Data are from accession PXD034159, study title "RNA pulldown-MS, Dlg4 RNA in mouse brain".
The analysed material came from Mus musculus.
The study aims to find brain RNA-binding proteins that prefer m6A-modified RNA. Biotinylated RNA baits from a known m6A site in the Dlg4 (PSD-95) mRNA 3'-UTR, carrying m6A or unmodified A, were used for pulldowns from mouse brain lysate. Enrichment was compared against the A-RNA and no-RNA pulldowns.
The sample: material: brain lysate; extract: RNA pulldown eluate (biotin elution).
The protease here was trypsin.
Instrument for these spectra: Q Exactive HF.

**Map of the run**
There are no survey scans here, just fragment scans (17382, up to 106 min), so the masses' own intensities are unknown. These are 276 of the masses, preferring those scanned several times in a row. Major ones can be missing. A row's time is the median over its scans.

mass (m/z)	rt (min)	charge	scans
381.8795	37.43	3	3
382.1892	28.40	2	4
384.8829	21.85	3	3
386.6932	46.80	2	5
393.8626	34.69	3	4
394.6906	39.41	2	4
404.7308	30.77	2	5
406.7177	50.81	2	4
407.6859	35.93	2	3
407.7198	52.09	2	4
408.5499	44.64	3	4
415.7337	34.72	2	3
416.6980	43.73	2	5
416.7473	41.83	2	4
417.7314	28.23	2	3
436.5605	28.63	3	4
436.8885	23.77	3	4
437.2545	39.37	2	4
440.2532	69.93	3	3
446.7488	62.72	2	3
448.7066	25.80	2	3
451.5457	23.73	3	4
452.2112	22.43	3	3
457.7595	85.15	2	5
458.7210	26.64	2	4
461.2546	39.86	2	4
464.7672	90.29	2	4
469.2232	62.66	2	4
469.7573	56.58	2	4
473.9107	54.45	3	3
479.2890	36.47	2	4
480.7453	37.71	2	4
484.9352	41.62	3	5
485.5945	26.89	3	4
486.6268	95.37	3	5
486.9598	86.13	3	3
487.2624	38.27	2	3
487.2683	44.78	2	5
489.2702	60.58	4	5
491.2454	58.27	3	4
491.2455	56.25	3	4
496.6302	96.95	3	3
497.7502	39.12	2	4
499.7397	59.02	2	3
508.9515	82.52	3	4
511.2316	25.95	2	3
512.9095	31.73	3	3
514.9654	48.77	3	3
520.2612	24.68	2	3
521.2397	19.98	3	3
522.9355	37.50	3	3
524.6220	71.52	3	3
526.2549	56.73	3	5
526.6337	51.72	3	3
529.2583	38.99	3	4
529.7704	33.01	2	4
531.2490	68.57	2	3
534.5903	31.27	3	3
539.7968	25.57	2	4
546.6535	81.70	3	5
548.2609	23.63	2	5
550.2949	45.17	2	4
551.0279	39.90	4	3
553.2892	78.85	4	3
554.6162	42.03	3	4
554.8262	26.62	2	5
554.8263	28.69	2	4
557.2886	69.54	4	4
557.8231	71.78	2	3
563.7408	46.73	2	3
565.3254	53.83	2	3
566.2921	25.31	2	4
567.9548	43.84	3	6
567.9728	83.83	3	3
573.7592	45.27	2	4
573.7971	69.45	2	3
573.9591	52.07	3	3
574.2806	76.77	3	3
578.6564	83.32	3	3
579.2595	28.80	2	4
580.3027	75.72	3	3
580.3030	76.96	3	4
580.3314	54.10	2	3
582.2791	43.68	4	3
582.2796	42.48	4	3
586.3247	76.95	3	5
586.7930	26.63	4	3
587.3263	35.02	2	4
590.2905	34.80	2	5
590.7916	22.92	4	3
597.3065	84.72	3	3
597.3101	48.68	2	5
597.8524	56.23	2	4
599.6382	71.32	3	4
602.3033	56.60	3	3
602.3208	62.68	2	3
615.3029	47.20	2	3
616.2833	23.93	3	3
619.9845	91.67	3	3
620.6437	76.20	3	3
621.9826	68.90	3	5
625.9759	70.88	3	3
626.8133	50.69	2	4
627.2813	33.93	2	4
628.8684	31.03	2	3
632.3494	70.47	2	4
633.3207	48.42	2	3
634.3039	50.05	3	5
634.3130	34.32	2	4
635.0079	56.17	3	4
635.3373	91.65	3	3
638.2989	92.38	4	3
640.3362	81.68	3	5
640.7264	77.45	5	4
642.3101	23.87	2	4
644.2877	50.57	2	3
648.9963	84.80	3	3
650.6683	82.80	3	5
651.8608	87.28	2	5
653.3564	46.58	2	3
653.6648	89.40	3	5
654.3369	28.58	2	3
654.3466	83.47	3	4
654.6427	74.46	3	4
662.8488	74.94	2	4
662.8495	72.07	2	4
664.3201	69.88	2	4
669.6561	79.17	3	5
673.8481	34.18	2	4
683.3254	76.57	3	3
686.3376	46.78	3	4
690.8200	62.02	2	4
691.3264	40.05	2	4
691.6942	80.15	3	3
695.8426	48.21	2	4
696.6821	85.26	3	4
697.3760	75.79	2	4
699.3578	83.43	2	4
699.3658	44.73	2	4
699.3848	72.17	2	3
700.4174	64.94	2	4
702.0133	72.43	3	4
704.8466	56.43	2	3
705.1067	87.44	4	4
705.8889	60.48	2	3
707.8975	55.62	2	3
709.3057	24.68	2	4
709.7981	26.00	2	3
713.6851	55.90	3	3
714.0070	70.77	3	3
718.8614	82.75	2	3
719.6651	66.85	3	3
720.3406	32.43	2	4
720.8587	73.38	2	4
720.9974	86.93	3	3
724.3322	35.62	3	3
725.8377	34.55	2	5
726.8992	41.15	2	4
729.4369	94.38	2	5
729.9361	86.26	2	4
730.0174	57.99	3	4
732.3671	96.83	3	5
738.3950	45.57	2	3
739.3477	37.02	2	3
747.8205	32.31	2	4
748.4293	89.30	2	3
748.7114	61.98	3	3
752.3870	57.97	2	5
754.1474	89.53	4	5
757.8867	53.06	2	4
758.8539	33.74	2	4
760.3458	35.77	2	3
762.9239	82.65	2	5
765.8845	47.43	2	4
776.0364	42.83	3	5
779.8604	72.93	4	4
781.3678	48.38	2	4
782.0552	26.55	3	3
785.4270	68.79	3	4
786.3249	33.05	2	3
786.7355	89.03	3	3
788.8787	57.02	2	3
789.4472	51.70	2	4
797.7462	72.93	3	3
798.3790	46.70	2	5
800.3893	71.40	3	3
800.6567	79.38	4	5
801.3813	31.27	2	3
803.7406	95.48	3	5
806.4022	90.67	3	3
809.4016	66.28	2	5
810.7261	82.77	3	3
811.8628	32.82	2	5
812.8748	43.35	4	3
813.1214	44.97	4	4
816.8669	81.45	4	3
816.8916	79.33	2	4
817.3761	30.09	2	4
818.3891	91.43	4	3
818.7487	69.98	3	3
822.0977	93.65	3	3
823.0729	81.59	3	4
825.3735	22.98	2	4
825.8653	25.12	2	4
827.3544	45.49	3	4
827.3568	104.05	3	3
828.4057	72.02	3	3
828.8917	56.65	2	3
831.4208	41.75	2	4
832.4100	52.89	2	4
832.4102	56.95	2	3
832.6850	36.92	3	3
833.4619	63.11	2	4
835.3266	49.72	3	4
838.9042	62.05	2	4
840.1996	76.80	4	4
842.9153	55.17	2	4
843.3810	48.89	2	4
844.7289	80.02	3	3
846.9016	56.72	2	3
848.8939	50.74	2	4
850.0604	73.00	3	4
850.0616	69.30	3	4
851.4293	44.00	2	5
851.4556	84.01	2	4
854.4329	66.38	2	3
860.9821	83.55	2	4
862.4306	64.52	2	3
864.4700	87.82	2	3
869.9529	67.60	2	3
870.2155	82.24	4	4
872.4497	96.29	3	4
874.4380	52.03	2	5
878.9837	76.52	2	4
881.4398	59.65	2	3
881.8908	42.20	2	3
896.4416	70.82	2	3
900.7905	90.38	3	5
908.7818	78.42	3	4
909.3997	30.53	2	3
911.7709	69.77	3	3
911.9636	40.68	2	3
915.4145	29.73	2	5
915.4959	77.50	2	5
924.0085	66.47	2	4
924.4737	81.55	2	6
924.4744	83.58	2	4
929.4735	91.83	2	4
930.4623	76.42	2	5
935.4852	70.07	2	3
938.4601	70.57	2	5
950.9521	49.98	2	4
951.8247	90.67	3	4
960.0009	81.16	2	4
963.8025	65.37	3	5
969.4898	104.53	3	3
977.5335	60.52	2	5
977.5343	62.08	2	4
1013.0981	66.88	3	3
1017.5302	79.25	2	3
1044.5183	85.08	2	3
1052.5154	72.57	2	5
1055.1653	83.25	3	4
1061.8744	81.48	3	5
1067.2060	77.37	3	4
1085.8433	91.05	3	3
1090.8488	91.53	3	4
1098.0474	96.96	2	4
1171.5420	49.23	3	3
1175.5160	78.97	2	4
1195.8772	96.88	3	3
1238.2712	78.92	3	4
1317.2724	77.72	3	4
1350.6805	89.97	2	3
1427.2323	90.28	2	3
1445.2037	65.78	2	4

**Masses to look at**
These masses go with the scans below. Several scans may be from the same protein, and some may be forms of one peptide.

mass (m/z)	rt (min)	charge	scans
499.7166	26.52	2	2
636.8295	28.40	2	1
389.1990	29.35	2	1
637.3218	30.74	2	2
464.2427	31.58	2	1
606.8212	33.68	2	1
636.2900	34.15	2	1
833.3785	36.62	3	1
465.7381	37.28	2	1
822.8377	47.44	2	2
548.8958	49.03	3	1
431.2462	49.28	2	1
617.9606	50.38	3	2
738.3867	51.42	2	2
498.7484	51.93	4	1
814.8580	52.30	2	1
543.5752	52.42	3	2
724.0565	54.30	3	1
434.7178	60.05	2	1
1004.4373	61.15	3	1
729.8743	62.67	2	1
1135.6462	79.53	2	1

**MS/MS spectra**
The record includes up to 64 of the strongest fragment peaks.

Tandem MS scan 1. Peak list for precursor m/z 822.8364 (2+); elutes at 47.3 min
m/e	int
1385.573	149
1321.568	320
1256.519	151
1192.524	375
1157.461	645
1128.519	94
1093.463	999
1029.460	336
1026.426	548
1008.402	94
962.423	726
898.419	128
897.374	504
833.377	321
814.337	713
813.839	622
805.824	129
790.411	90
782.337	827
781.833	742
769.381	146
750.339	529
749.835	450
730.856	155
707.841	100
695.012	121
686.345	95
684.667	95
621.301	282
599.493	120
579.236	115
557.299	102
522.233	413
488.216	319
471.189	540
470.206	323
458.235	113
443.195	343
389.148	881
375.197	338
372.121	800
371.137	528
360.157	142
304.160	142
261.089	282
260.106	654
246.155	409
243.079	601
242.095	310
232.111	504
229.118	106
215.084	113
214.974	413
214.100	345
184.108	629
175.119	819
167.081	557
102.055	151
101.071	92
Call: QMEVMEM[Oxidation]EVM[Oxidation]EAR (99%)
From: Unconventional myosin-XVIIIa (Myo18a, Q9JMH9)
Peak identities: y9-CH4SO (1093.463), b3 (389.148), y1 (175.119), b3-NH3 (372.121), y8-CH4SO (962.423), precursor-H2O 2+ 13C (814.337), b2 (260.106), y9 (1157.461), precursor-H2O 2+ (813.839), b2-NH3 (243.079), y8 (1026.426), b4-NH3 (471.189), y6 (750.339), b3-H2O (371.137), a2 (232.111), y7 (897.374), y4 (522.233), y2 (246.155), y10-CH4SO (1192.524), y3 (375.197), b4-H2O (470.206), y7-CH4SO (833.377), y11-CH4SO (1321.568), b4 (488.216), b2-H2O (242.095), ME internal (261.089), y5 (621.301), y10 (1256.519), imm. E (102.055), y11 (1385.573), MEV internal (360.157), y9 2+ (579.236), y4-CH4SO (458.235), EV internal (229.118), y5-CH4SO (557.299), y6-CH4SO (686.345), y8-H2O (1008.402), a1 (101.071)

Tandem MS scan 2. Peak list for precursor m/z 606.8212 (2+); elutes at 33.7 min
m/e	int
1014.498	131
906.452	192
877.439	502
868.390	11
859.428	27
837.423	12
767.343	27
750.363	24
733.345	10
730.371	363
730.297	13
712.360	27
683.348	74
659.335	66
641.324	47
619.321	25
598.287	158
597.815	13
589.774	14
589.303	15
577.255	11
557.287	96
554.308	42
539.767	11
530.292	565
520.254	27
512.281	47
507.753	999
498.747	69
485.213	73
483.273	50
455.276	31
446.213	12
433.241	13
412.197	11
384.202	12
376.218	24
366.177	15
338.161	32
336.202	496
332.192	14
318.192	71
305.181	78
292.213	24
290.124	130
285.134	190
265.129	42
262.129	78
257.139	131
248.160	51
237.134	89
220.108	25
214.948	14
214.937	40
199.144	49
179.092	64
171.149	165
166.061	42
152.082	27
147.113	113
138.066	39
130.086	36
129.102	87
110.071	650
Call: VVHFAEPGAGTK (99%)
From: Unconventional myosin-XVIIIa (Myo18a, Q9JMH9)
Peak identities: y10 2+ (507.753), imm. H (110.071), y6 (530.292), y9 (877.439), b3 (336.202), y8 (730.371), HF internal (285.134), a2 (171.149), y6-NH3 2+ (257.139), y10 (1014.498), y1 (147.113), y11 2+ (557.287), VH internal (237.134), y1-H2O (129.102), y3 (305.181), b6 (683.348), HFAE internal (485.213), b3-H2O (318.192), y10-H2O 2+ (498.747), y7 (659.335), y2 (248.160), b4 (483.273), b2 (199.144), y6-H2O (512.281), y7-H2O (641.324), b5 (554.308), y1-NH3 (130.086), a4 (455.276), y8-H2O (712.360), y9-H2O (859.428), y4 (376.218), precursor-H2O 2+ (597.815), y5 (433.241), b8 (837.423), VHF internal (384.202)

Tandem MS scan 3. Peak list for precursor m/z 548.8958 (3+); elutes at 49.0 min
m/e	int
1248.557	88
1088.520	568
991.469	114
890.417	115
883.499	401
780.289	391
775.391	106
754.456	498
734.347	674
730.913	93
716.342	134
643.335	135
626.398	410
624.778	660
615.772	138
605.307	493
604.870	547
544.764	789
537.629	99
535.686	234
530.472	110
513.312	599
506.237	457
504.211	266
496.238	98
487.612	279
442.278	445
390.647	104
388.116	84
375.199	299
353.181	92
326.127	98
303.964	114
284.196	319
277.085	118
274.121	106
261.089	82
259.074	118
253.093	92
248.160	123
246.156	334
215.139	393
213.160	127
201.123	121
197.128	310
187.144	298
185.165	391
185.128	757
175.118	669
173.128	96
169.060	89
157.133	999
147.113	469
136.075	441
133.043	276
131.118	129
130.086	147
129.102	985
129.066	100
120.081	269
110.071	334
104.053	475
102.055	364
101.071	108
The same neutral mass as scan 1, at another charge, but 2 min later. A modification may sit on another residue here, which would move the fragments between the two sites. The peaks in common include scan 1's y1, y2 and y3.
Call: QM[Oxidation]EVM[Oxidation]EMEVMEAR (90%); or QM[Oxidation]EVMEM[Oxidation]EVMEAR (5%)
From: Unconventional myosin-XVIIIa (Myo18a, Q9JMH9)
Peak identities, taking the likeliest candidate: y6 (734.347), y1 (175.118), y5 (605.307), imm. M (104.053), y4 (506.237), b6 (780.289), imm. E (102.055), y2 (246.156), y3 (375.199), b4 (504.211), y6-H2O (716.342), b2-NH3 (259.074), a1 (101.071), b3-NH3 (388.116)
Probably co-isolated: AIVIC[Carbamidomethyl]PTDEDLKDR, 3+, precursor 548.95. Ions: b2 (185.128), b3 (284.196), y6 (775.391), y7 (890.417), y8 (991.469), y9 (1088.520), y10 (1248.557)

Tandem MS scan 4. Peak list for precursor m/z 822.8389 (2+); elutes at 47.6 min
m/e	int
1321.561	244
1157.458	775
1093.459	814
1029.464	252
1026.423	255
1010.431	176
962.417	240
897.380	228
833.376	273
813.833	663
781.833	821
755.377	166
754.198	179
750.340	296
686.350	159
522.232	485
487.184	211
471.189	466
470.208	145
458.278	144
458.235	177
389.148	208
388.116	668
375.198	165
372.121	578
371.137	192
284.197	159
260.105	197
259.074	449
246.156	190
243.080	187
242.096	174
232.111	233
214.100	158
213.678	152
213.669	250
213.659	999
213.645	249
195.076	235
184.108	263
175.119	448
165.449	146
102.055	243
Same neutral mass as scan 3, at another charge. A modification may sit on another residue here, which would move the fragments between the two sites. Shared peaks include scan 3's y1, y2 and y3.
Call: QMEVMEM[Oxidation]EVM[Oxidation]EAR (98%)
From: Unconventional myosin-XVIIIa (Myo18a, Q9JMH9)
Peak identities: y9-CH4SO (1093.459), y9 (1157.458), precursor-H2O 2+ (813.833), b3-NH3 (372.121), y4 (522.232), b4-NH3 (471.189), y1 (175.119), y6 (750.340), y7-CH4SO (833.376), y8 (1026.423), imm. E (102.055), y8-CH4SO (962.417), a2 (232.111), y7 (897.380), b3 (389.148), b2 (260.105), b3-H2O (371.137), y2 (246.156), b2-NH3 (243.080), y4-CH4SO (458.235), b2-H2O (242.096), y3 (375.198), y6-CH4SO (686.350), b4-H2O (470.208)

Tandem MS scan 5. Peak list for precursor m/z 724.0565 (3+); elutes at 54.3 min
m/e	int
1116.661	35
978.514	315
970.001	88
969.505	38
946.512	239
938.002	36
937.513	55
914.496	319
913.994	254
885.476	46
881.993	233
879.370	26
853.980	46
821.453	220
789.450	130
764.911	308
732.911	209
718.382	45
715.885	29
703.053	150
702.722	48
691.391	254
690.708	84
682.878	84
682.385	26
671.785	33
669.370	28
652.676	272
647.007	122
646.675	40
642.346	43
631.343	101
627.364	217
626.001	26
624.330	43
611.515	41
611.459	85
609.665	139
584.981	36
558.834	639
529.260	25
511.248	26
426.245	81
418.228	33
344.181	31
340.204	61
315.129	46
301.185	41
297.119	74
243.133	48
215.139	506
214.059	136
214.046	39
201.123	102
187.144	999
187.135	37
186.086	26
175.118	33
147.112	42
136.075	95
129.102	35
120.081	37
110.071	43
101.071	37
Call: TLEGQLM[Oxidation]QHPGLGIPRPGPR (99%)
From: Unconventional myosin-XVIIIa (Myo18a, Q9JMH9)
Peak identities: a2 (187.144), y11 2+ (558.834), b2 (215.139), y17 2+ 13C (914.496), y18 2+ (978.514), y14 2+ (764.911), y18 3+ (652.676), y13 2+ (691.391), y17 2+ (913.994), y18-CH4SO 2+ (946.512), y17-CH4SO 2+ (881.993), y15 2+ (821.453), y12 2+ (627.364), y14-CH4SO 2+ (732.911), y17 3+ (609.665), y15-CH4SO 2+ (789.450), y18-NH3 2+ (970.001), y13-NH3 2+ (682.878), y4 (426.245), EGQ-H2O internal (297.119), y6 2+ (340.204), LE internal (243.133), precursor-CH4SO 3+ (702.722), EGQ internal (315.129), y16 2+ (885.476), precursor-NH3 3+ (718.382), imm. H (110.071), b6-H2O (624.330), b6 (642.346), y18-H2O 2+ (969.505), imm. Q (101.071), y11 (1116.661), y1 (175.118), b3 (344.181), GQ internal (186.086), b5-H2O (511.248), b5 (529.260)

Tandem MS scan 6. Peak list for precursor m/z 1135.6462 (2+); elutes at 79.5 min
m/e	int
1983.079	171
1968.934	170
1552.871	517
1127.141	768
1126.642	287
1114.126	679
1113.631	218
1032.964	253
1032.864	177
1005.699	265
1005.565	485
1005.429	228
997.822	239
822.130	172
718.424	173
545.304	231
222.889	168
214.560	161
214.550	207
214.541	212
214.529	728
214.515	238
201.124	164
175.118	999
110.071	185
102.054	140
Call: LFTTVRPLIQVQLSEEQIR (90%)
From: Unconventional myosin-XVIIIa (Myo18a, Q9JMH9)
Peak identities: y1 (175.118), precursor-NH3 2+ (1127.141), y13 (1552.871), y17 2+ (1005.565), precursor-H2O 2+ (1126.642), y4 (545.304), b6 (718.424), b17 (1983.079), TV internal (201.124), imm. E (102.054)

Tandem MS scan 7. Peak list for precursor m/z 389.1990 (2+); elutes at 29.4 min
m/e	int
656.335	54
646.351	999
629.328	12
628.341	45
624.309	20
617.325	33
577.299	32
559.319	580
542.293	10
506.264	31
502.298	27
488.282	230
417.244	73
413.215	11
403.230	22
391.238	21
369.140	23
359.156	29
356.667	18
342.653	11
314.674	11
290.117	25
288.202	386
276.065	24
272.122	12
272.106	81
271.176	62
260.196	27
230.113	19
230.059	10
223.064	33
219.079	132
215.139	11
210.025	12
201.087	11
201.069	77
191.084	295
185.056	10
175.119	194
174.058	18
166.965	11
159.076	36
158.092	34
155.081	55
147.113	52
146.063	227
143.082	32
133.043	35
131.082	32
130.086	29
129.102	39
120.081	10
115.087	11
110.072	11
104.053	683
Call: MSAAELR (99%)
From: Unconventional myosin-XVIIIa (Myo18a, Q9JMH9)
Peak identities: y6 (646.351), imm. M (104.053), y5 (559.319), y2 (288.202), a2 (191.084), y4 (488.282), y1 (175.119), b2 (219.079), b3-H2O (272.106), b2-H2O (201.069), y3 (417.244), y2-NH3 (271.176), y6-H2O (628.341), SA internal (159.076), y1-NH3 (158.092), AA internal (143.082), SA-CO internal (131.082), SAAE internal (359.156), b3 (290.117), SAA internal (230.113), y6-NH3 (629.328), AAE internal (272.122), AA-CO internal (115.087), y6-H2O 2+ (314.674), AE internal (201.087), y5-NH3 (542.293)

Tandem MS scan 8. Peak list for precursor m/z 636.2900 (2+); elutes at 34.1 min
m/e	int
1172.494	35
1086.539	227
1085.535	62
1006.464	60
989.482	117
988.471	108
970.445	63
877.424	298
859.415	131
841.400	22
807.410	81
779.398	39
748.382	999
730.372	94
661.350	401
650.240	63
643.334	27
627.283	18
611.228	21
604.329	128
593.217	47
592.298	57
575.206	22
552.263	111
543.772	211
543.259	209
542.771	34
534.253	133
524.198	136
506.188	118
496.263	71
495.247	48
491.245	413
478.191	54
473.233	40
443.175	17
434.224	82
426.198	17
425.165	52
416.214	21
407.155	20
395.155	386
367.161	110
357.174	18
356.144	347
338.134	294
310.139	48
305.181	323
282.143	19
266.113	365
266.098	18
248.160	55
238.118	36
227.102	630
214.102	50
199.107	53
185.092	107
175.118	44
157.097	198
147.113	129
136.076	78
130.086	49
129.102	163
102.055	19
Call: [Gln->pyro-Glu]-QGPEESGLGEGTK (99%)
From: Unconventional myosin-XVIIIa (Myo18a, Q9JMH9)
Peak identities: y8 (748.382), PE internal (227.102), y5 (491.245), y7 (661.350), b4 (395.155), b3 (266.113), PEE internal (356.144), y3 (305.181), y9 (877.424), PEE-H2O internal (338.134), y11-H2O 2+ (543.259), y1-H2O (129.102), b5 (524.198), y9-H2O (859.415), y1 (147.113), y6 (604.329), b5-H2O (506.188), y11 2+ (552.263), a4 (367.161), y8-H2O (730.372), y4 (434.224), b7-H2O (650.240), y10 (1006.464), y2 (248.160), PE-CO internal (199.107), y1-NH3 (130.086), b6-H2O (593.217), y5-H2O (473.233), a3 (238.118), y7-H2O (643.334), y4-H2O (416.214), b6 (611.228), imm. E (102.055), precursor-H2O 2+ (627.283), GLGE internal (357.174), PEES internal (443.175)

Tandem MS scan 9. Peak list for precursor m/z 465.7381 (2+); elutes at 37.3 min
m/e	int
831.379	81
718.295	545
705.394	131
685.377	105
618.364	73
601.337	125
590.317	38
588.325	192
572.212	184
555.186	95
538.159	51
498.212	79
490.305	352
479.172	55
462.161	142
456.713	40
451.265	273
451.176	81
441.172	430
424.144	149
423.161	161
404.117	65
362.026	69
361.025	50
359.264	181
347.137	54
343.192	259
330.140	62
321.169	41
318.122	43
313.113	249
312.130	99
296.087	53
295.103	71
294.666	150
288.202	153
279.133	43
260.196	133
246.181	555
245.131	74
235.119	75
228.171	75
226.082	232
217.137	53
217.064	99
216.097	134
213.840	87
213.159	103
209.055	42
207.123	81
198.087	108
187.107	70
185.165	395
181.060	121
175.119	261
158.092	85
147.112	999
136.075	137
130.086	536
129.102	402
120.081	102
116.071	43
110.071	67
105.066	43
Call: [Gln->pyro-Glu]-QNSQMIVK (99%)
From: Unconventional myosin-XVIIIa (Myo18a, Q9JMH9)
Peak identities: y1 (147.112), y2 (246.181), y1-NH3 (130.086), b4 (441.172), y1-H2O (129.102), IV-CO internal (185.165), y4 (490.305), b3 (313.113), b2 (226.082), b5 (572.212), y3 (359.264), b4-H2O (423.161), b4-NH3 (424.144), SQ internal (216.097), y6 (705.394), y5-NH3 (601.337), a2 (198.087), IV internal (213.159), NSQ-H2O internal (312.130), b5-NH3 (555.186), y2-H2O (228.171), MI internal (245.131), y5 (618.364), b3-H2O (295.103), NSQ internal (330.140), SQM internal (347.137), b3-NH3 (296.087), MI-CO internal (217.137), b2-NH3 (209.055)

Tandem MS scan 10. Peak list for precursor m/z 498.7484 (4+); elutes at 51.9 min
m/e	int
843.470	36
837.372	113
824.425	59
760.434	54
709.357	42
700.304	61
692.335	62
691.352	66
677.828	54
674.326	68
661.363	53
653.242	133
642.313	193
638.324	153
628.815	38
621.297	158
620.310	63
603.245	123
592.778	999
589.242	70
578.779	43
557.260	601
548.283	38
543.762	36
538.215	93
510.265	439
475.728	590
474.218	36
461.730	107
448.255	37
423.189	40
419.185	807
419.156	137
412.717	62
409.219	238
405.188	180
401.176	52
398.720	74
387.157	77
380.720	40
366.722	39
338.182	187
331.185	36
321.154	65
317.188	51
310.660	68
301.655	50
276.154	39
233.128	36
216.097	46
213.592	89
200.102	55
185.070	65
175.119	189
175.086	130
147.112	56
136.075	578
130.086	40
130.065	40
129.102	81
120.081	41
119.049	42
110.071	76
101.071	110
Call: REDMAPHIYAVAQTAYR (99%)
From: Unconventional myosin-XVIIIa (Myo18a, Q9JMH9)
Peak identities: b10 2+ (592.778), b7 2+ (419.185), b9 2+ (557.260), b8 2+ (475.728), imm. Y (136.075), y4 (510.265), y3 (409.219), b11 2+ (642.313), y1 (175.119), y2 (338.182), y5-NH3 (621.297), y5 (638.324), b7 (837.372), imm. Q (101.071), imm. H (110.071), y5-H2O 2+ (310.660), y6-H2O (691.352), y2-NH3 (321.154), y5-H2O (620.310), y6-NH3 (692.335), b6 (700.304), AQ internal (200.102), b12 2+ (677.828), b3 (401.176), y6 (709.357)

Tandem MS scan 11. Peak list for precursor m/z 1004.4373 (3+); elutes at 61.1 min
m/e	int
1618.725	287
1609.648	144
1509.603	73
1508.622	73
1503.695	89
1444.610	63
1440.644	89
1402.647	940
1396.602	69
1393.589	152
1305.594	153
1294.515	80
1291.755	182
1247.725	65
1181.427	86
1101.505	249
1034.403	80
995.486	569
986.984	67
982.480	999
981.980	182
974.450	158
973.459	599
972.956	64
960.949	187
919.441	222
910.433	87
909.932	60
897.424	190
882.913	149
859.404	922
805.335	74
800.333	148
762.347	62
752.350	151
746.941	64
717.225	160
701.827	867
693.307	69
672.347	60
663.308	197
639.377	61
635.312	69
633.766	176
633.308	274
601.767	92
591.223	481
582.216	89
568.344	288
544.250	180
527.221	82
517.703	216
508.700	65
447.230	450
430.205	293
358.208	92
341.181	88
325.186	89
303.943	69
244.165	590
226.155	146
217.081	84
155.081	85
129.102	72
Call: SSQHSLC[Carbamidomethyl]SM[Oxidation]M[Oxidation]IVDTPGFQNPEWGGSAR (99%)
From: Unconventional myosin-XVIIIa (Myo18a, Q9JMH9)
Peak identities: y13 (1402.647), y8 (859.404), y13 2+ (701.827), b10 2+ (591.223), y5 (447.230), y8 2+ (430.205), y15 (1618.725), y6 (633.308), y10 (1101.505), b9 2+ (517.703), PGFQN internal (544.250), y12 (1305.594), b12 (1393.589), y14 2+ (752.350), b7 (800.333), b14 (1609.648), b10-H2O 2+ (582.216), y14 (1503.695), b10 (1181.427), PG internal (155.081), DT internal (217.081), b5 (527.221), b11 (1294.515), b9 (1034.403), b14 2+ (805.335), b13 (1508.622), y13-NH3 2+ (693.307), b9-H2O 2+ (508.700), b13-CH4SO (1444.610), y7 (762.347)

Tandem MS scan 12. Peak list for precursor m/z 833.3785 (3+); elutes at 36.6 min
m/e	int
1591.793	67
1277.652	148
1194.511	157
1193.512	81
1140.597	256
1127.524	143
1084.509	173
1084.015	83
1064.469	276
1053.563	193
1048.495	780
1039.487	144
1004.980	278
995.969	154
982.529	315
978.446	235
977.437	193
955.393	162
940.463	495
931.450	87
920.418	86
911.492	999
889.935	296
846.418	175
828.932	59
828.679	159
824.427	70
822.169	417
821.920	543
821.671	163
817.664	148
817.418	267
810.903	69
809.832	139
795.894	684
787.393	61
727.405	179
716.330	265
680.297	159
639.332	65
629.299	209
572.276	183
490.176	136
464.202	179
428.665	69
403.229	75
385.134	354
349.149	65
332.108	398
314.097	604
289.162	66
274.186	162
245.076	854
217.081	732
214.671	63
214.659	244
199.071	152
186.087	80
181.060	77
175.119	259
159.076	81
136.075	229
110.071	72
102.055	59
Call: DESASETSTPSEHSAAPSPQVEVR (99%)
From: Unconventional myosin-XVIIIa (Myo18a, Q9JMH9)
Peak identities: y8 (911.492), b2 (245.076), y20 2+ (1048.495), a2 (217.081), y15 2+ (795.894), b3-H2O (314.097), y18 2+ (940.463), b3 (332.108), b4-H2O (385.134), y9 (982.529), y17 2+ (889.935), y19 2+ (1004.980), y1 (175.119), y11 (1140.597), y10 (1053.563), y6 (727.405), y16 2+ (846.418), y21 2+ 13C (1084.509), y2 (274.186), y19-H2O 2+ (995.969), y12 (1277.652), y20-H2O 2+ (1039.487), y22 2+ (1127.524), b5 (490.176), y18-H2O 2+ (931.450), y21 2+ (1084.015), SA internal (159.076), y3 (403.229), imm. H (110.071), y12 2+ (639.332), imm. E (102.055)
Probably co-isolated: QDHPSSM[Oxidation]GVYGQESGGFSGPGENR, 3+, precursor 832.69. Ions: y2 (289.162), y5 (572.276), y6 (629.299), y7 (716.330), y9 (920.418), b9 (955.393), y10 (977.437), y11 (1064.469), y12 (1193.512)

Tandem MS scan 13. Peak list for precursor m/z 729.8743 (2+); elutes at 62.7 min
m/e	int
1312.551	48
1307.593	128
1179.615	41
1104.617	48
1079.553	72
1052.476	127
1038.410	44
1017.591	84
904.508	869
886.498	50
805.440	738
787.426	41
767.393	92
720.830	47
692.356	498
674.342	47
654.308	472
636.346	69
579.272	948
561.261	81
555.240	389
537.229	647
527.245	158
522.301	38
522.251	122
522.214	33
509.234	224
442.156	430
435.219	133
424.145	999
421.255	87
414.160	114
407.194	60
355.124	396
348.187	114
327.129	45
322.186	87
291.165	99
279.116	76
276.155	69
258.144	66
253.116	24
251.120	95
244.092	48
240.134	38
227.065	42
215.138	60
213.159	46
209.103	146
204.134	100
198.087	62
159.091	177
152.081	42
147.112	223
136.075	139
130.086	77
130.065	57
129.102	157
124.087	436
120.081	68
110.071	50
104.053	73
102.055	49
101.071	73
Call: [Gln->pyro-Glu]-QDQSIVLLGSSGSGK (99%)
From: Unconventional myosin-XVIIIa (Myo18a, Q9JMH9)
Peak identities: b4-H2O (424.145), y7 (579.272), y10 (904.508), y9 (805.440), b5-H2O (537.229), y8 (692.356), b6 (654.308), b4 (442.156), b3 (355.124), b5 (555.240), y1 (147.112), a5 (527.245), y1-H2O (129.102), y5 (435.219), y6 (522.251), a4 (414.160), y4 (348.187), y2 (204.134), y3 (291.165), b7 (767.393), y11 (1017.591), y7-H2O (561.261), y1-NH3 (130.086), imm. Q (101.071), LGS internal (258.144), y10-H2O (886.498), DQ internal (244.092), y12 (1104.617), y8-H2O (674.342), IV internal (213.159), a3 (327.129), b2 (227.065), y9-H2O (787.426), LGS-H2O internal (240.134)

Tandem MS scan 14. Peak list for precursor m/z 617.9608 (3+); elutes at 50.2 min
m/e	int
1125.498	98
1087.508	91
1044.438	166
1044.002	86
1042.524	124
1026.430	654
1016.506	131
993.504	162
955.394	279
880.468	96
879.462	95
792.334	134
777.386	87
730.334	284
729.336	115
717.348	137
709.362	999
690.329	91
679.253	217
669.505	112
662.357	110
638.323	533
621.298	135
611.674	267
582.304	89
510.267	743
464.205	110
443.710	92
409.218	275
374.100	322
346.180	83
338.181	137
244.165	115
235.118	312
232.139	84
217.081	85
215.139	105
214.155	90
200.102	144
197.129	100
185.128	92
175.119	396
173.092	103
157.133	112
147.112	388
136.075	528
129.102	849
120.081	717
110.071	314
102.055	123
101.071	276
Compared with scan 10, the neutral mass is about 140.10 Da lighter. The peaks in common include scan 10's y1, y2, y3, y4, y5 and y6.
Call: EDM[Oxidation]APHIYAVAQTAYR (99%)
From: Unconventional myosin-XVIIIa (Myo18a, Q9JMH9)
Peak identities: y6 (709.362), y4 (510.267), b9-H2O (1026.430), y5 (638.323), imm. Y (136.075), y1 (175.119), b3-H2O (374.100), imm. H (110.071), PH internal (235.118), b8-H2O (955.394), imm. Q (101.071), y3 (409.218), b6-H2O (679.253), b9 (1044.438), AQ internal (200.102), y2 (338.181), y5-NH3 (621.298), b7-H2O (792.334), y9 (1042.524), a1 (102.055), TA internal (173.092), b10-H2O (1125.498), y8 13C (880.468), y8 (879.462), PHIYA internal (582.304), a2 (217.081), y6-H2O 2+ (346.180)

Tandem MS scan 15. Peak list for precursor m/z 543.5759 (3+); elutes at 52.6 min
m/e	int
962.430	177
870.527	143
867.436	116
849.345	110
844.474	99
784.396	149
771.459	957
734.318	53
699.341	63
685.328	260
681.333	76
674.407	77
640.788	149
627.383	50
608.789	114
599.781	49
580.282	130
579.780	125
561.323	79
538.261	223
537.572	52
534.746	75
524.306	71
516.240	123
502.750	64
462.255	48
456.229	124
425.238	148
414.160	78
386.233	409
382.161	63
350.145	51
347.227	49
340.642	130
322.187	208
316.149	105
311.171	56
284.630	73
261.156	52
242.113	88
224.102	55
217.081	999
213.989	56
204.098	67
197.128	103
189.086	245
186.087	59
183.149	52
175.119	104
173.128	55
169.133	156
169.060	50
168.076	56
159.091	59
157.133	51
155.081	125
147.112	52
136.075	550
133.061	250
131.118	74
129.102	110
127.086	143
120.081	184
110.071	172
Call: QGYPDHM[Oxidation]VFSEFR (99%)
From: Unconventional myosin-XVIIIa (Myo18a, Q9JMH9)
Peak identities: imm. Y (136.075), y5 (685.328), y4 (538.261), y2 (322.187), imm. F (120.081), imm. H (110.071), y6 (784.396), y10 2+ (640.788), b6-H2O 2+ (340.642), y7-CH4SO (867.436), y10-CH4SO 2+ (608.789), y1 (175.119), b7-H2O 2+ (414.160), y8 2+ (534.746), y8-CH4SO 2+ (502.750), b2 (186.087), b2-H2O (168.076), precursor-H2O 3+ (537.572), PDH internal (350.145), b2-NH3 (169.060)
Probably co-isolated: SEVPLVDVTK, 2+, precursor 543.80. Ions: y1 (147.112), b2 (217.081), b3 (316.149), y3 (347.227), y4 (462.255), y5 (561.323), y6 (674.407), y7 (771.459), y8 (870.527)

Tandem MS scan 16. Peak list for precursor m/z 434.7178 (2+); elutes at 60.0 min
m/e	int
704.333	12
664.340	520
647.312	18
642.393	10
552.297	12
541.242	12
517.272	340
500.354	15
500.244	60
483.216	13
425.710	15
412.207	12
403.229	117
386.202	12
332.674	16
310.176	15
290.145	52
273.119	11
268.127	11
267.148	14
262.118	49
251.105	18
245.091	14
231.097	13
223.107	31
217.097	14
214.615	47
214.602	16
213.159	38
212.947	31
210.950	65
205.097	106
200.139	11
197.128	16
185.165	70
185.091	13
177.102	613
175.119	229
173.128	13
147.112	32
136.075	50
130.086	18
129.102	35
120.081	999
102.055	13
Call: GFFNLN[Deamidated]R (99%)
From: Unconventional myosin-XVIIIa (Myo18a, Q9JMH9)
Peak identities: imm. F (120.081), a2 (177.102), y5 (664.340), y4 (517.272), y1 (175.119), y3 (403.229), b2 (205.097), y4-NH3 (500.244), y2 (290.145), FN internal (262.118), y5-NH3 (647.312), y5 2+ (332.674), precursor-H2O 2+ (425.710), y3-NH3 (386.202), y2-NH3 (273.119)

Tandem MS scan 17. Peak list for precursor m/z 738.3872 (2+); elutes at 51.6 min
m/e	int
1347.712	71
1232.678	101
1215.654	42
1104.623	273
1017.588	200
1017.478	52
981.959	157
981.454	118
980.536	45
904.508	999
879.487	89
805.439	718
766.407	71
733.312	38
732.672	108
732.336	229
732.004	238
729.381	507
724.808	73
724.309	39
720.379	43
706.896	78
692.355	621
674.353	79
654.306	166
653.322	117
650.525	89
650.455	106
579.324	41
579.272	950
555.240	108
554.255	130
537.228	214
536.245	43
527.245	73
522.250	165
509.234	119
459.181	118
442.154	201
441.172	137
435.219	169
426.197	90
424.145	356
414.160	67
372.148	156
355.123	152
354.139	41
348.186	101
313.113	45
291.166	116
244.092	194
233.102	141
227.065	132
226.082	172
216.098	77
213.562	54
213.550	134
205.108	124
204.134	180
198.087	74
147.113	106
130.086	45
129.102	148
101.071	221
Compared with scan 13, this peptide measures about 17.03 Da heavier. Recurring here: scan 13's y5, y6, y7, y8, y9, y10, y11 and y12. Shifted by that mass: scan 13's b2 to 244.092, b3 to 372.148, b4 to 459.181.
Call: QDQSIVLLGSSGSGK (99%)
From: Unconventional myosin-XVIIIa (Myo18a, Q9JMH9)
Peak identities: y10 (904.508), y7 (579.272), y9 (805.439), y8 (692.355), precursor-H2O 2+ (729.381), y12 (1104.623), a1 (101.071), b4-NH3 (442.154), y11 (1017.588), b2 (244.092), y2 (204.134), b2-H2O (226.082), y5 (435.219), b6-NH3 (654.306), y6 (522.250), b3 (372.148), b3-NH3 (355.123), y1-H2O (129.102), b4-H2O (441.172), b2-NH3 (227.065), b5-H2O (554.255), b4 (459.181), b6-H2O (653.322), y3 (291.166), b5-NH3 (555.240), y1 (147.113), y4 (348.186), y13 (1232.678), b8-H2O (879.487), y14 2+ (674.353), a2 (216.098), b7-H2O (766.407), y14 (1347.712), y1-NH3 (130.086), y13-NH3 (1215.654), b3-H2O (354.139)

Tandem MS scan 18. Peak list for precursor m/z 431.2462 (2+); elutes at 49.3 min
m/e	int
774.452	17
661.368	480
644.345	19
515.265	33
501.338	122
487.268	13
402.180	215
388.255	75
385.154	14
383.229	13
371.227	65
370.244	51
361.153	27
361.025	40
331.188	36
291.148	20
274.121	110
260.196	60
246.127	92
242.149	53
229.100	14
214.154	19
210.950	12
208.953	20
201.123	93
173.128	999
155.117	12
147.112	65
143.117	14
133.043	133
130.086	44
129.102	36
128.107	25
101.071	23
Call: SLC[Carbamidomethyl]IQIK (99%)
From: Unconventional myosin-XVIIIa (Myo18a, Q9JMH9)
Peak identities: a2 (173.128), y5 (661.368), C[Carbamidomethyl]IQ internal (402.180), imm. C(cam) (133.043), y4 (501.338), LC[Carbamidomethyl] internal (274.121), b2 (201.123), LC[Carbamidomethyl]-CO internal (246.127), y3 (388.255), y3-NH3 (371.227), y1 (147.112), y2 (260.196), IQ internal (242.149), y3-H2O (370.244), y1-NH3 (130.086), y5 2+ (331.188), y1-H2O (129.102), LC[Carbamidomethyl]IQ internal (515.265), b3 (361.153), imm. Q (101.071), y5-NH3 (644.345), IQ-CO internal (214.154), y6 (774.452)

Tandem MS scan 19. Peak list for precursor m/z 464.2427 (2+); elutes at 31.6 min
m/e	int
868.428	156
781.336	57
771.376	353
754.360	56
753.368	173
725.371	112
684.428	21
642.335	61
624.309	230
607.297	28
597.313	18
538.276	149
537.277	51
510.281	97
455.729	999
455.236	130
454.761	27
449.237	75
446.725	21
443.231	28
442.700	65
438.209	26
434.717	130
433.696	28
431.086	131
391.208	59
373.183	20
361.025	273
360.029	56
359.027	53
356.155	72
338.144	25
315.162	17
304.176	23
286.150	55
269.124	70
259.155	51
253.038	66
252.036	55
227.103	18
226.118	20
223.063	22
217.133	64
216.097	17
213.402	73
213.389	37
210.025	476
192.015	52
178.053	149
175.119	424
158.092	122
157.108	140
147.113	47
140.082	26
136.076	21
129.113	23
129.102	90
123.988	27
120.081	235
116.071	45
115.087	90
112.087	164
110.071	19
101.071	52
Call: RFSFSQR (99%)
From: Unconventional myosin-XVIIIa (Myo18a, Q9JMH9)
Peak identities: precursor-NH3 2+ (455.729), y1 (175.119), y6 (771.376), imm. F (120.081), y5 (624.309), b6 (753.368), imm. R-NH3 (112.087), b4 (538.276), y1-H2O (157.108), precursor-H2O 2+ (455.236), y1-NH3 (158.092), a6 (725.371), a4 (510.281), b3 (391.208), y2-NH3 (286.150), imm. Q (101.071), y4 (537.277), b5-H2O (607.297), a1 (129.113), b2 (304.176), y3-NH3 (373.183), SQ internal (216.097)

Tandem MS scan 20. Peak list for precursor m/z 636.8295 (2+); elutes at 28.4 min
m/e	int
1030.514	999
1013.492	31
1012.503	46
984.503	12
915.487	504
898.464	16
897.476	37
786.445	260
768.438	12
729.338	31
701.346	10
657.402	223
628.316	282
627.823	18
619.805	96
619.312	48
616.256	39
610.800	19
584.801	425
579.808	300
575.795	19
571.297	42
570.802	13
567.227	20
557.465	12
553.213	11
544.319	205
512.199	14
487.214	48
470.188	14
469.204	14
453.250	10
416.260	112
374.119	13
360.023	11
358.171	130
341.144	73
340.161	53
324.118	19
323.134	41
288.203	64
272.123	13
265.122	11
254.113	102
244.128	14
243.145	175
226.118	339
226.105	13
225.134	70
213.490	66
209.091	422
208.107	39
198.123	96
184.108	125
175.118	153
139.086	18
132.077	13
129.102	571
Call: NKDEEIQQLR (99%)
From: Unconventional myosin-XVIIIa (Myo18a, Q9JMH9)
Peak identities: y8 (1030.514), y7 (915.487), b2-NH3 (226.118), y9 2+ (579.808), precursor-NH3 2+ (628.316), y6 (786.445), y5 (657.402), y4 (544.319), b2 (243.145), y1 (175.118), b3 (358.171), y3 (416.260), b3-NH3 (341.144), b2-H2O (225.134), y2 (288.203), b3-H2O (340.161), b4 (487.214), y8-H2O (1012.503), y9-NH3 2+ (571.297), b5 (616.256), y7-H2O (897.476), b6 (729.338), y8-NH3 (1013.492), precursor-H2O 2+ (627.823), y7-NH3 (898.464), b4-H2O (469.204), KD internal (244.128), b4-NH3 (470.188), y9-H2O 2+ (570.802), DEE internal (374.119), y6-H2O (768.438), a6 (701.346)

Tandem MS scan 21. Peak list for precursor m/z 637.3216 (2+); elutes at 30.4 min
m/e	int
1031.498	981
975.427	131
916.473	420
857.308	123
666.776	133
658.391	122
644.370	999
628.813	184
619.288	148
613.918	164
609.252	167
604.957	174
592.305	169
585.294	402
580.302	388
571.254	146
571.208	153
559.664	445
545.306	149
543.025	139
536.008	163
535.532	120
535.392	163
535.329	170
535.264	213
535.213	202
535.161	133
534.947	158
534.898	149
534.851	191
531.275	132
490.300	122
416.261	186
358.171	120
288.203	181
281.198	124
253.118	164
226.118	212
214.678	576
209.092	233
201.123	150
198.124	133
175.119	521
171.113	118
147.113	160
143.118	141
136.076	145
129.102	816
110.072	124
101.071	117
Relative to scan 20, this peptide measures about 0.98 Da heavier. Recurring here: that scan's b3, y1, y2 and y3. Shifted by that mass, divided by the ion's charge: that scan's y4 to 545.306, y5 to 658.391, y7 to 916.473, y8 to 1031.498, y9 2+ to 580.302.
Call: NKDEEIQ[Deamidated]QLR (90%); or NKDEEIQQ[Deamidated]LR (10%)
From: Unconventional myosin-XVIIIa (Myo18a, Q9JMH9)
Peak identities, taking the likeliest candidate: y8 (1031.498), y1 (175.119), y7 (916.473), y9 2+ (580.302), b2-NH3 (226.118), y3 (416.261), precursor-NH3 2+ (628.813), y2 (288.203), y4 (545.306), y5 (658.391), b3 (358.171), imm. Q (101.071)

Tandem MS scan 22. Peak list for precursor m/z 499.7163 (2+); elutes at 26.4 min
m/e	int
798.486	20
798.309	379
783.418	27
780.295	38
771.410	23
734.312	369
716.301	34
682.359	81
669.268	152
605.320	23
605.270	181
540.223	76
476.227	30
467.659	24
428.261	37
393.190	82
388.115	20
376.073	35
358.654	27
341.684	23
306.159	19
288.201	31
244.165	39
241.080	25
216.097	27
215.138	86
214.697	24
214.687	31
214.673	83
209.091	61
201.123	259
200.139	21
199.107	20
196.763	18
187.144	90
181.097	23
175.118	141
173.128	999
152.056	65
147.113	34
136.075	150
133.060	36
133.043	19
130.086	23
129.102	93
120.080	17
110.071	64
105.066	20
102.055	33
Call: SLEEM[Oxidation]SMR (99%)
From: Unconventional myosin-XVIIIa (Myo18a, Q9JMH9)
Peak identities: a2 (173.128), y6 (798.309), y6-CH4SO (734.312), b2 (201.123), y5-CH4SO (605.270), y5 (669.268), y1 (175.118), y3 (393.190), y4 (540.223), y6-H2O (780.295), imm. E (102.055), y4-CH4SO (476.227), y2 (306.159)

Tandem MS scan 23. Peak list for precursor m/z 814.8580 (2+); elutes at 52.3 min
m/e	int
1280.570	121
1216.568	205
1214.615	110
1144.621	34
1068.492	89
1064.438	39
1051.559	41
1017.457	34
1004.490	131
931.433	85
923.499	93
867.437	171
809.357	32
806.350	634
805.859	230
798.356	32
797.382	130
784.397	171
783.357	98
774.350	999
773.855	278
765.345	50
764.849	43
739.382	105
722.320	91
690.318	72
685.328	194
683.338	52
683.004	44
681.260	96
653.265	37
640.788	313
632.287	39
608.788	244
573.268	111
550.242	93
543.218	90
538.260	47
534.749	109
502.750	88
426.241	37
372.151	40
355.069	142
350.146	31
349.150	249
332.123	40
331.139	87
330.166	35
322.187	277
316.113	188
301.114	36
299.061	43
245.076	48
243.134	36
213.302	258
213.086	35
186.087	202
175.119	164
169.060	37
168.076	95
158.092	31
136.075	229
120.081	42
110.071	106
The same neutral mass as scan 15, in a different charge state and at about the same time. Recurring here: scan 15's b2, y1, y2, y4, y5, y6, y8 2+ and y10 2+.
Call: QGYPDHM[Oxidation]VFSEFR (99%)
From: Unconventional myosin-XVIIIa (Myo18a, Q9JMH9)
Peak identities: precursor-NH3 2+ (806.350), y10 2+ (640.788), y2 (322.187), b3 (349.150), y10-CH4SO 2+ (608.788), precursor-H2O 2+ (805.859), imm. Y (136.075), y10-CH4SO (1216.568), b2 (186.087), y5 (685.328), y6 (784.397), y7-CH4SO (867.437), y1 (175.119), y8-CH4SO (1004.490), y10 (1280.570), y8 2+ (534.749), imm. H (110.071), b6-NH3 (681.260), b2-H2O (168.076), y11 2+ (722.320), b5-H2O (543.218), y8 (1068.492), y8-CH4SO 2+ (502.750), b3-H2O (331.139), y7 (931.433), y11-CH4SO 2+ (690.318), y4 (538.260), imm. F (120.081), b3-NH3 (332.123), b2-NH3 (169.060), PD internal (213.086), a2 (158.092), PDH internal (350.146)

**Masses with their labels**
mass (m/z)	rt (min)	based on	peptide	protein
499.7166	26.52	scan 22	SLEEM[Oxidation]SMR	Myo18a
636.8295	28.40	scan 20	NKDEEIQQLR	Myo18a
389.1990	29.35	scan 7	MSAAELR	Myo18a
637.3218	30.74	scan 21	NKDEEIQ[Deamidated]QLR (site uncertain)	Myo18a
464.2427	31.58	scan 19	RFSFSQR	Myo18a
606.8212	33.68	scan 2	VVHFAEPGAGTK	Myo18a
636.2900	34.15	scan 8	[Gln->pyro-Glu]-QGPEESGLGEGTK	Myo18a
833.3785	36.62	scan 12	DESASETSTPSEHSAAPSPQVEVR	Myo18a
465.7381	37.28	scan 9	[Gln->pyro-Glu]-QNSQMIVK	Myo18a
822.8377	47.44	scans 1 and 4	QMEVMEM[Oxidation]EVM[Oxidation]EAR	Myo18a
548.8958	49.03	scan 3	QM[Oxidation]EVM[Oxidation]EMEVMEAR (site uncertain)	Myo18a
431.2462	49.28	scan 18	SLC[Carbamidomethyl]IQIK	Myo18a
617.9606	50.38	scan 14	EDM[Oxidation]APHIYAVAQTAYR	Myo18a
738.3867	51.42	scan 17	QDQSIVLLGSSGSGK	Myo18a
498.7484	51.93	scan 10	REDMAPHIYAVAQTAYR	Myo18a
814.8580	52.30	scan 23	QGYPDHM[Oxidation]VFSEFR	Myo18a
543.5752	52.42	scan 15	QGYPDHM[Oxidation]VFSEFR	Myo18a
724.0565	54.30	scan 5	TLEGQLM[Oxidation]QHPGLGIPRPGPR	Myo18a
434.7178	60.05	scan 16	GFFNLN[Deamidated]R	Myo18a
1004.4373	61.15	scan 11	SSQHSLC[Carbamidomethyl]SM[Oxidation]M[Oxidation]IVDTPGFQNPEWGGSAR	Myo18a
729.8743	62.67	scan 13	[Gln->pyro-Glu]-QDQSIVLLGSSGSGK	Myo18a
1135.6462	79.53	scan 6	LFTTVRPLIQVQLSEEQIR	Myo18a

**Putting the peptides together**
- Scans 1, 2, 3, 4, 5, 6, 7, 8, 9, 10, 11, 12, 13, 14, 15, 16, 17, 18, 19, 20, 21, 22 and 23: 18 peptides of Unconventional myosin-XVIIIa (Myo18a, Q9JMH9). These scans cover residues 28-42, 44-50, 130-144, 147-190, 253-264, 467-483, 490-504, 731-743, 775-801, 1016-1022, 1106-1118, 1235-1263 and 1335-1347 of its 2050 residues.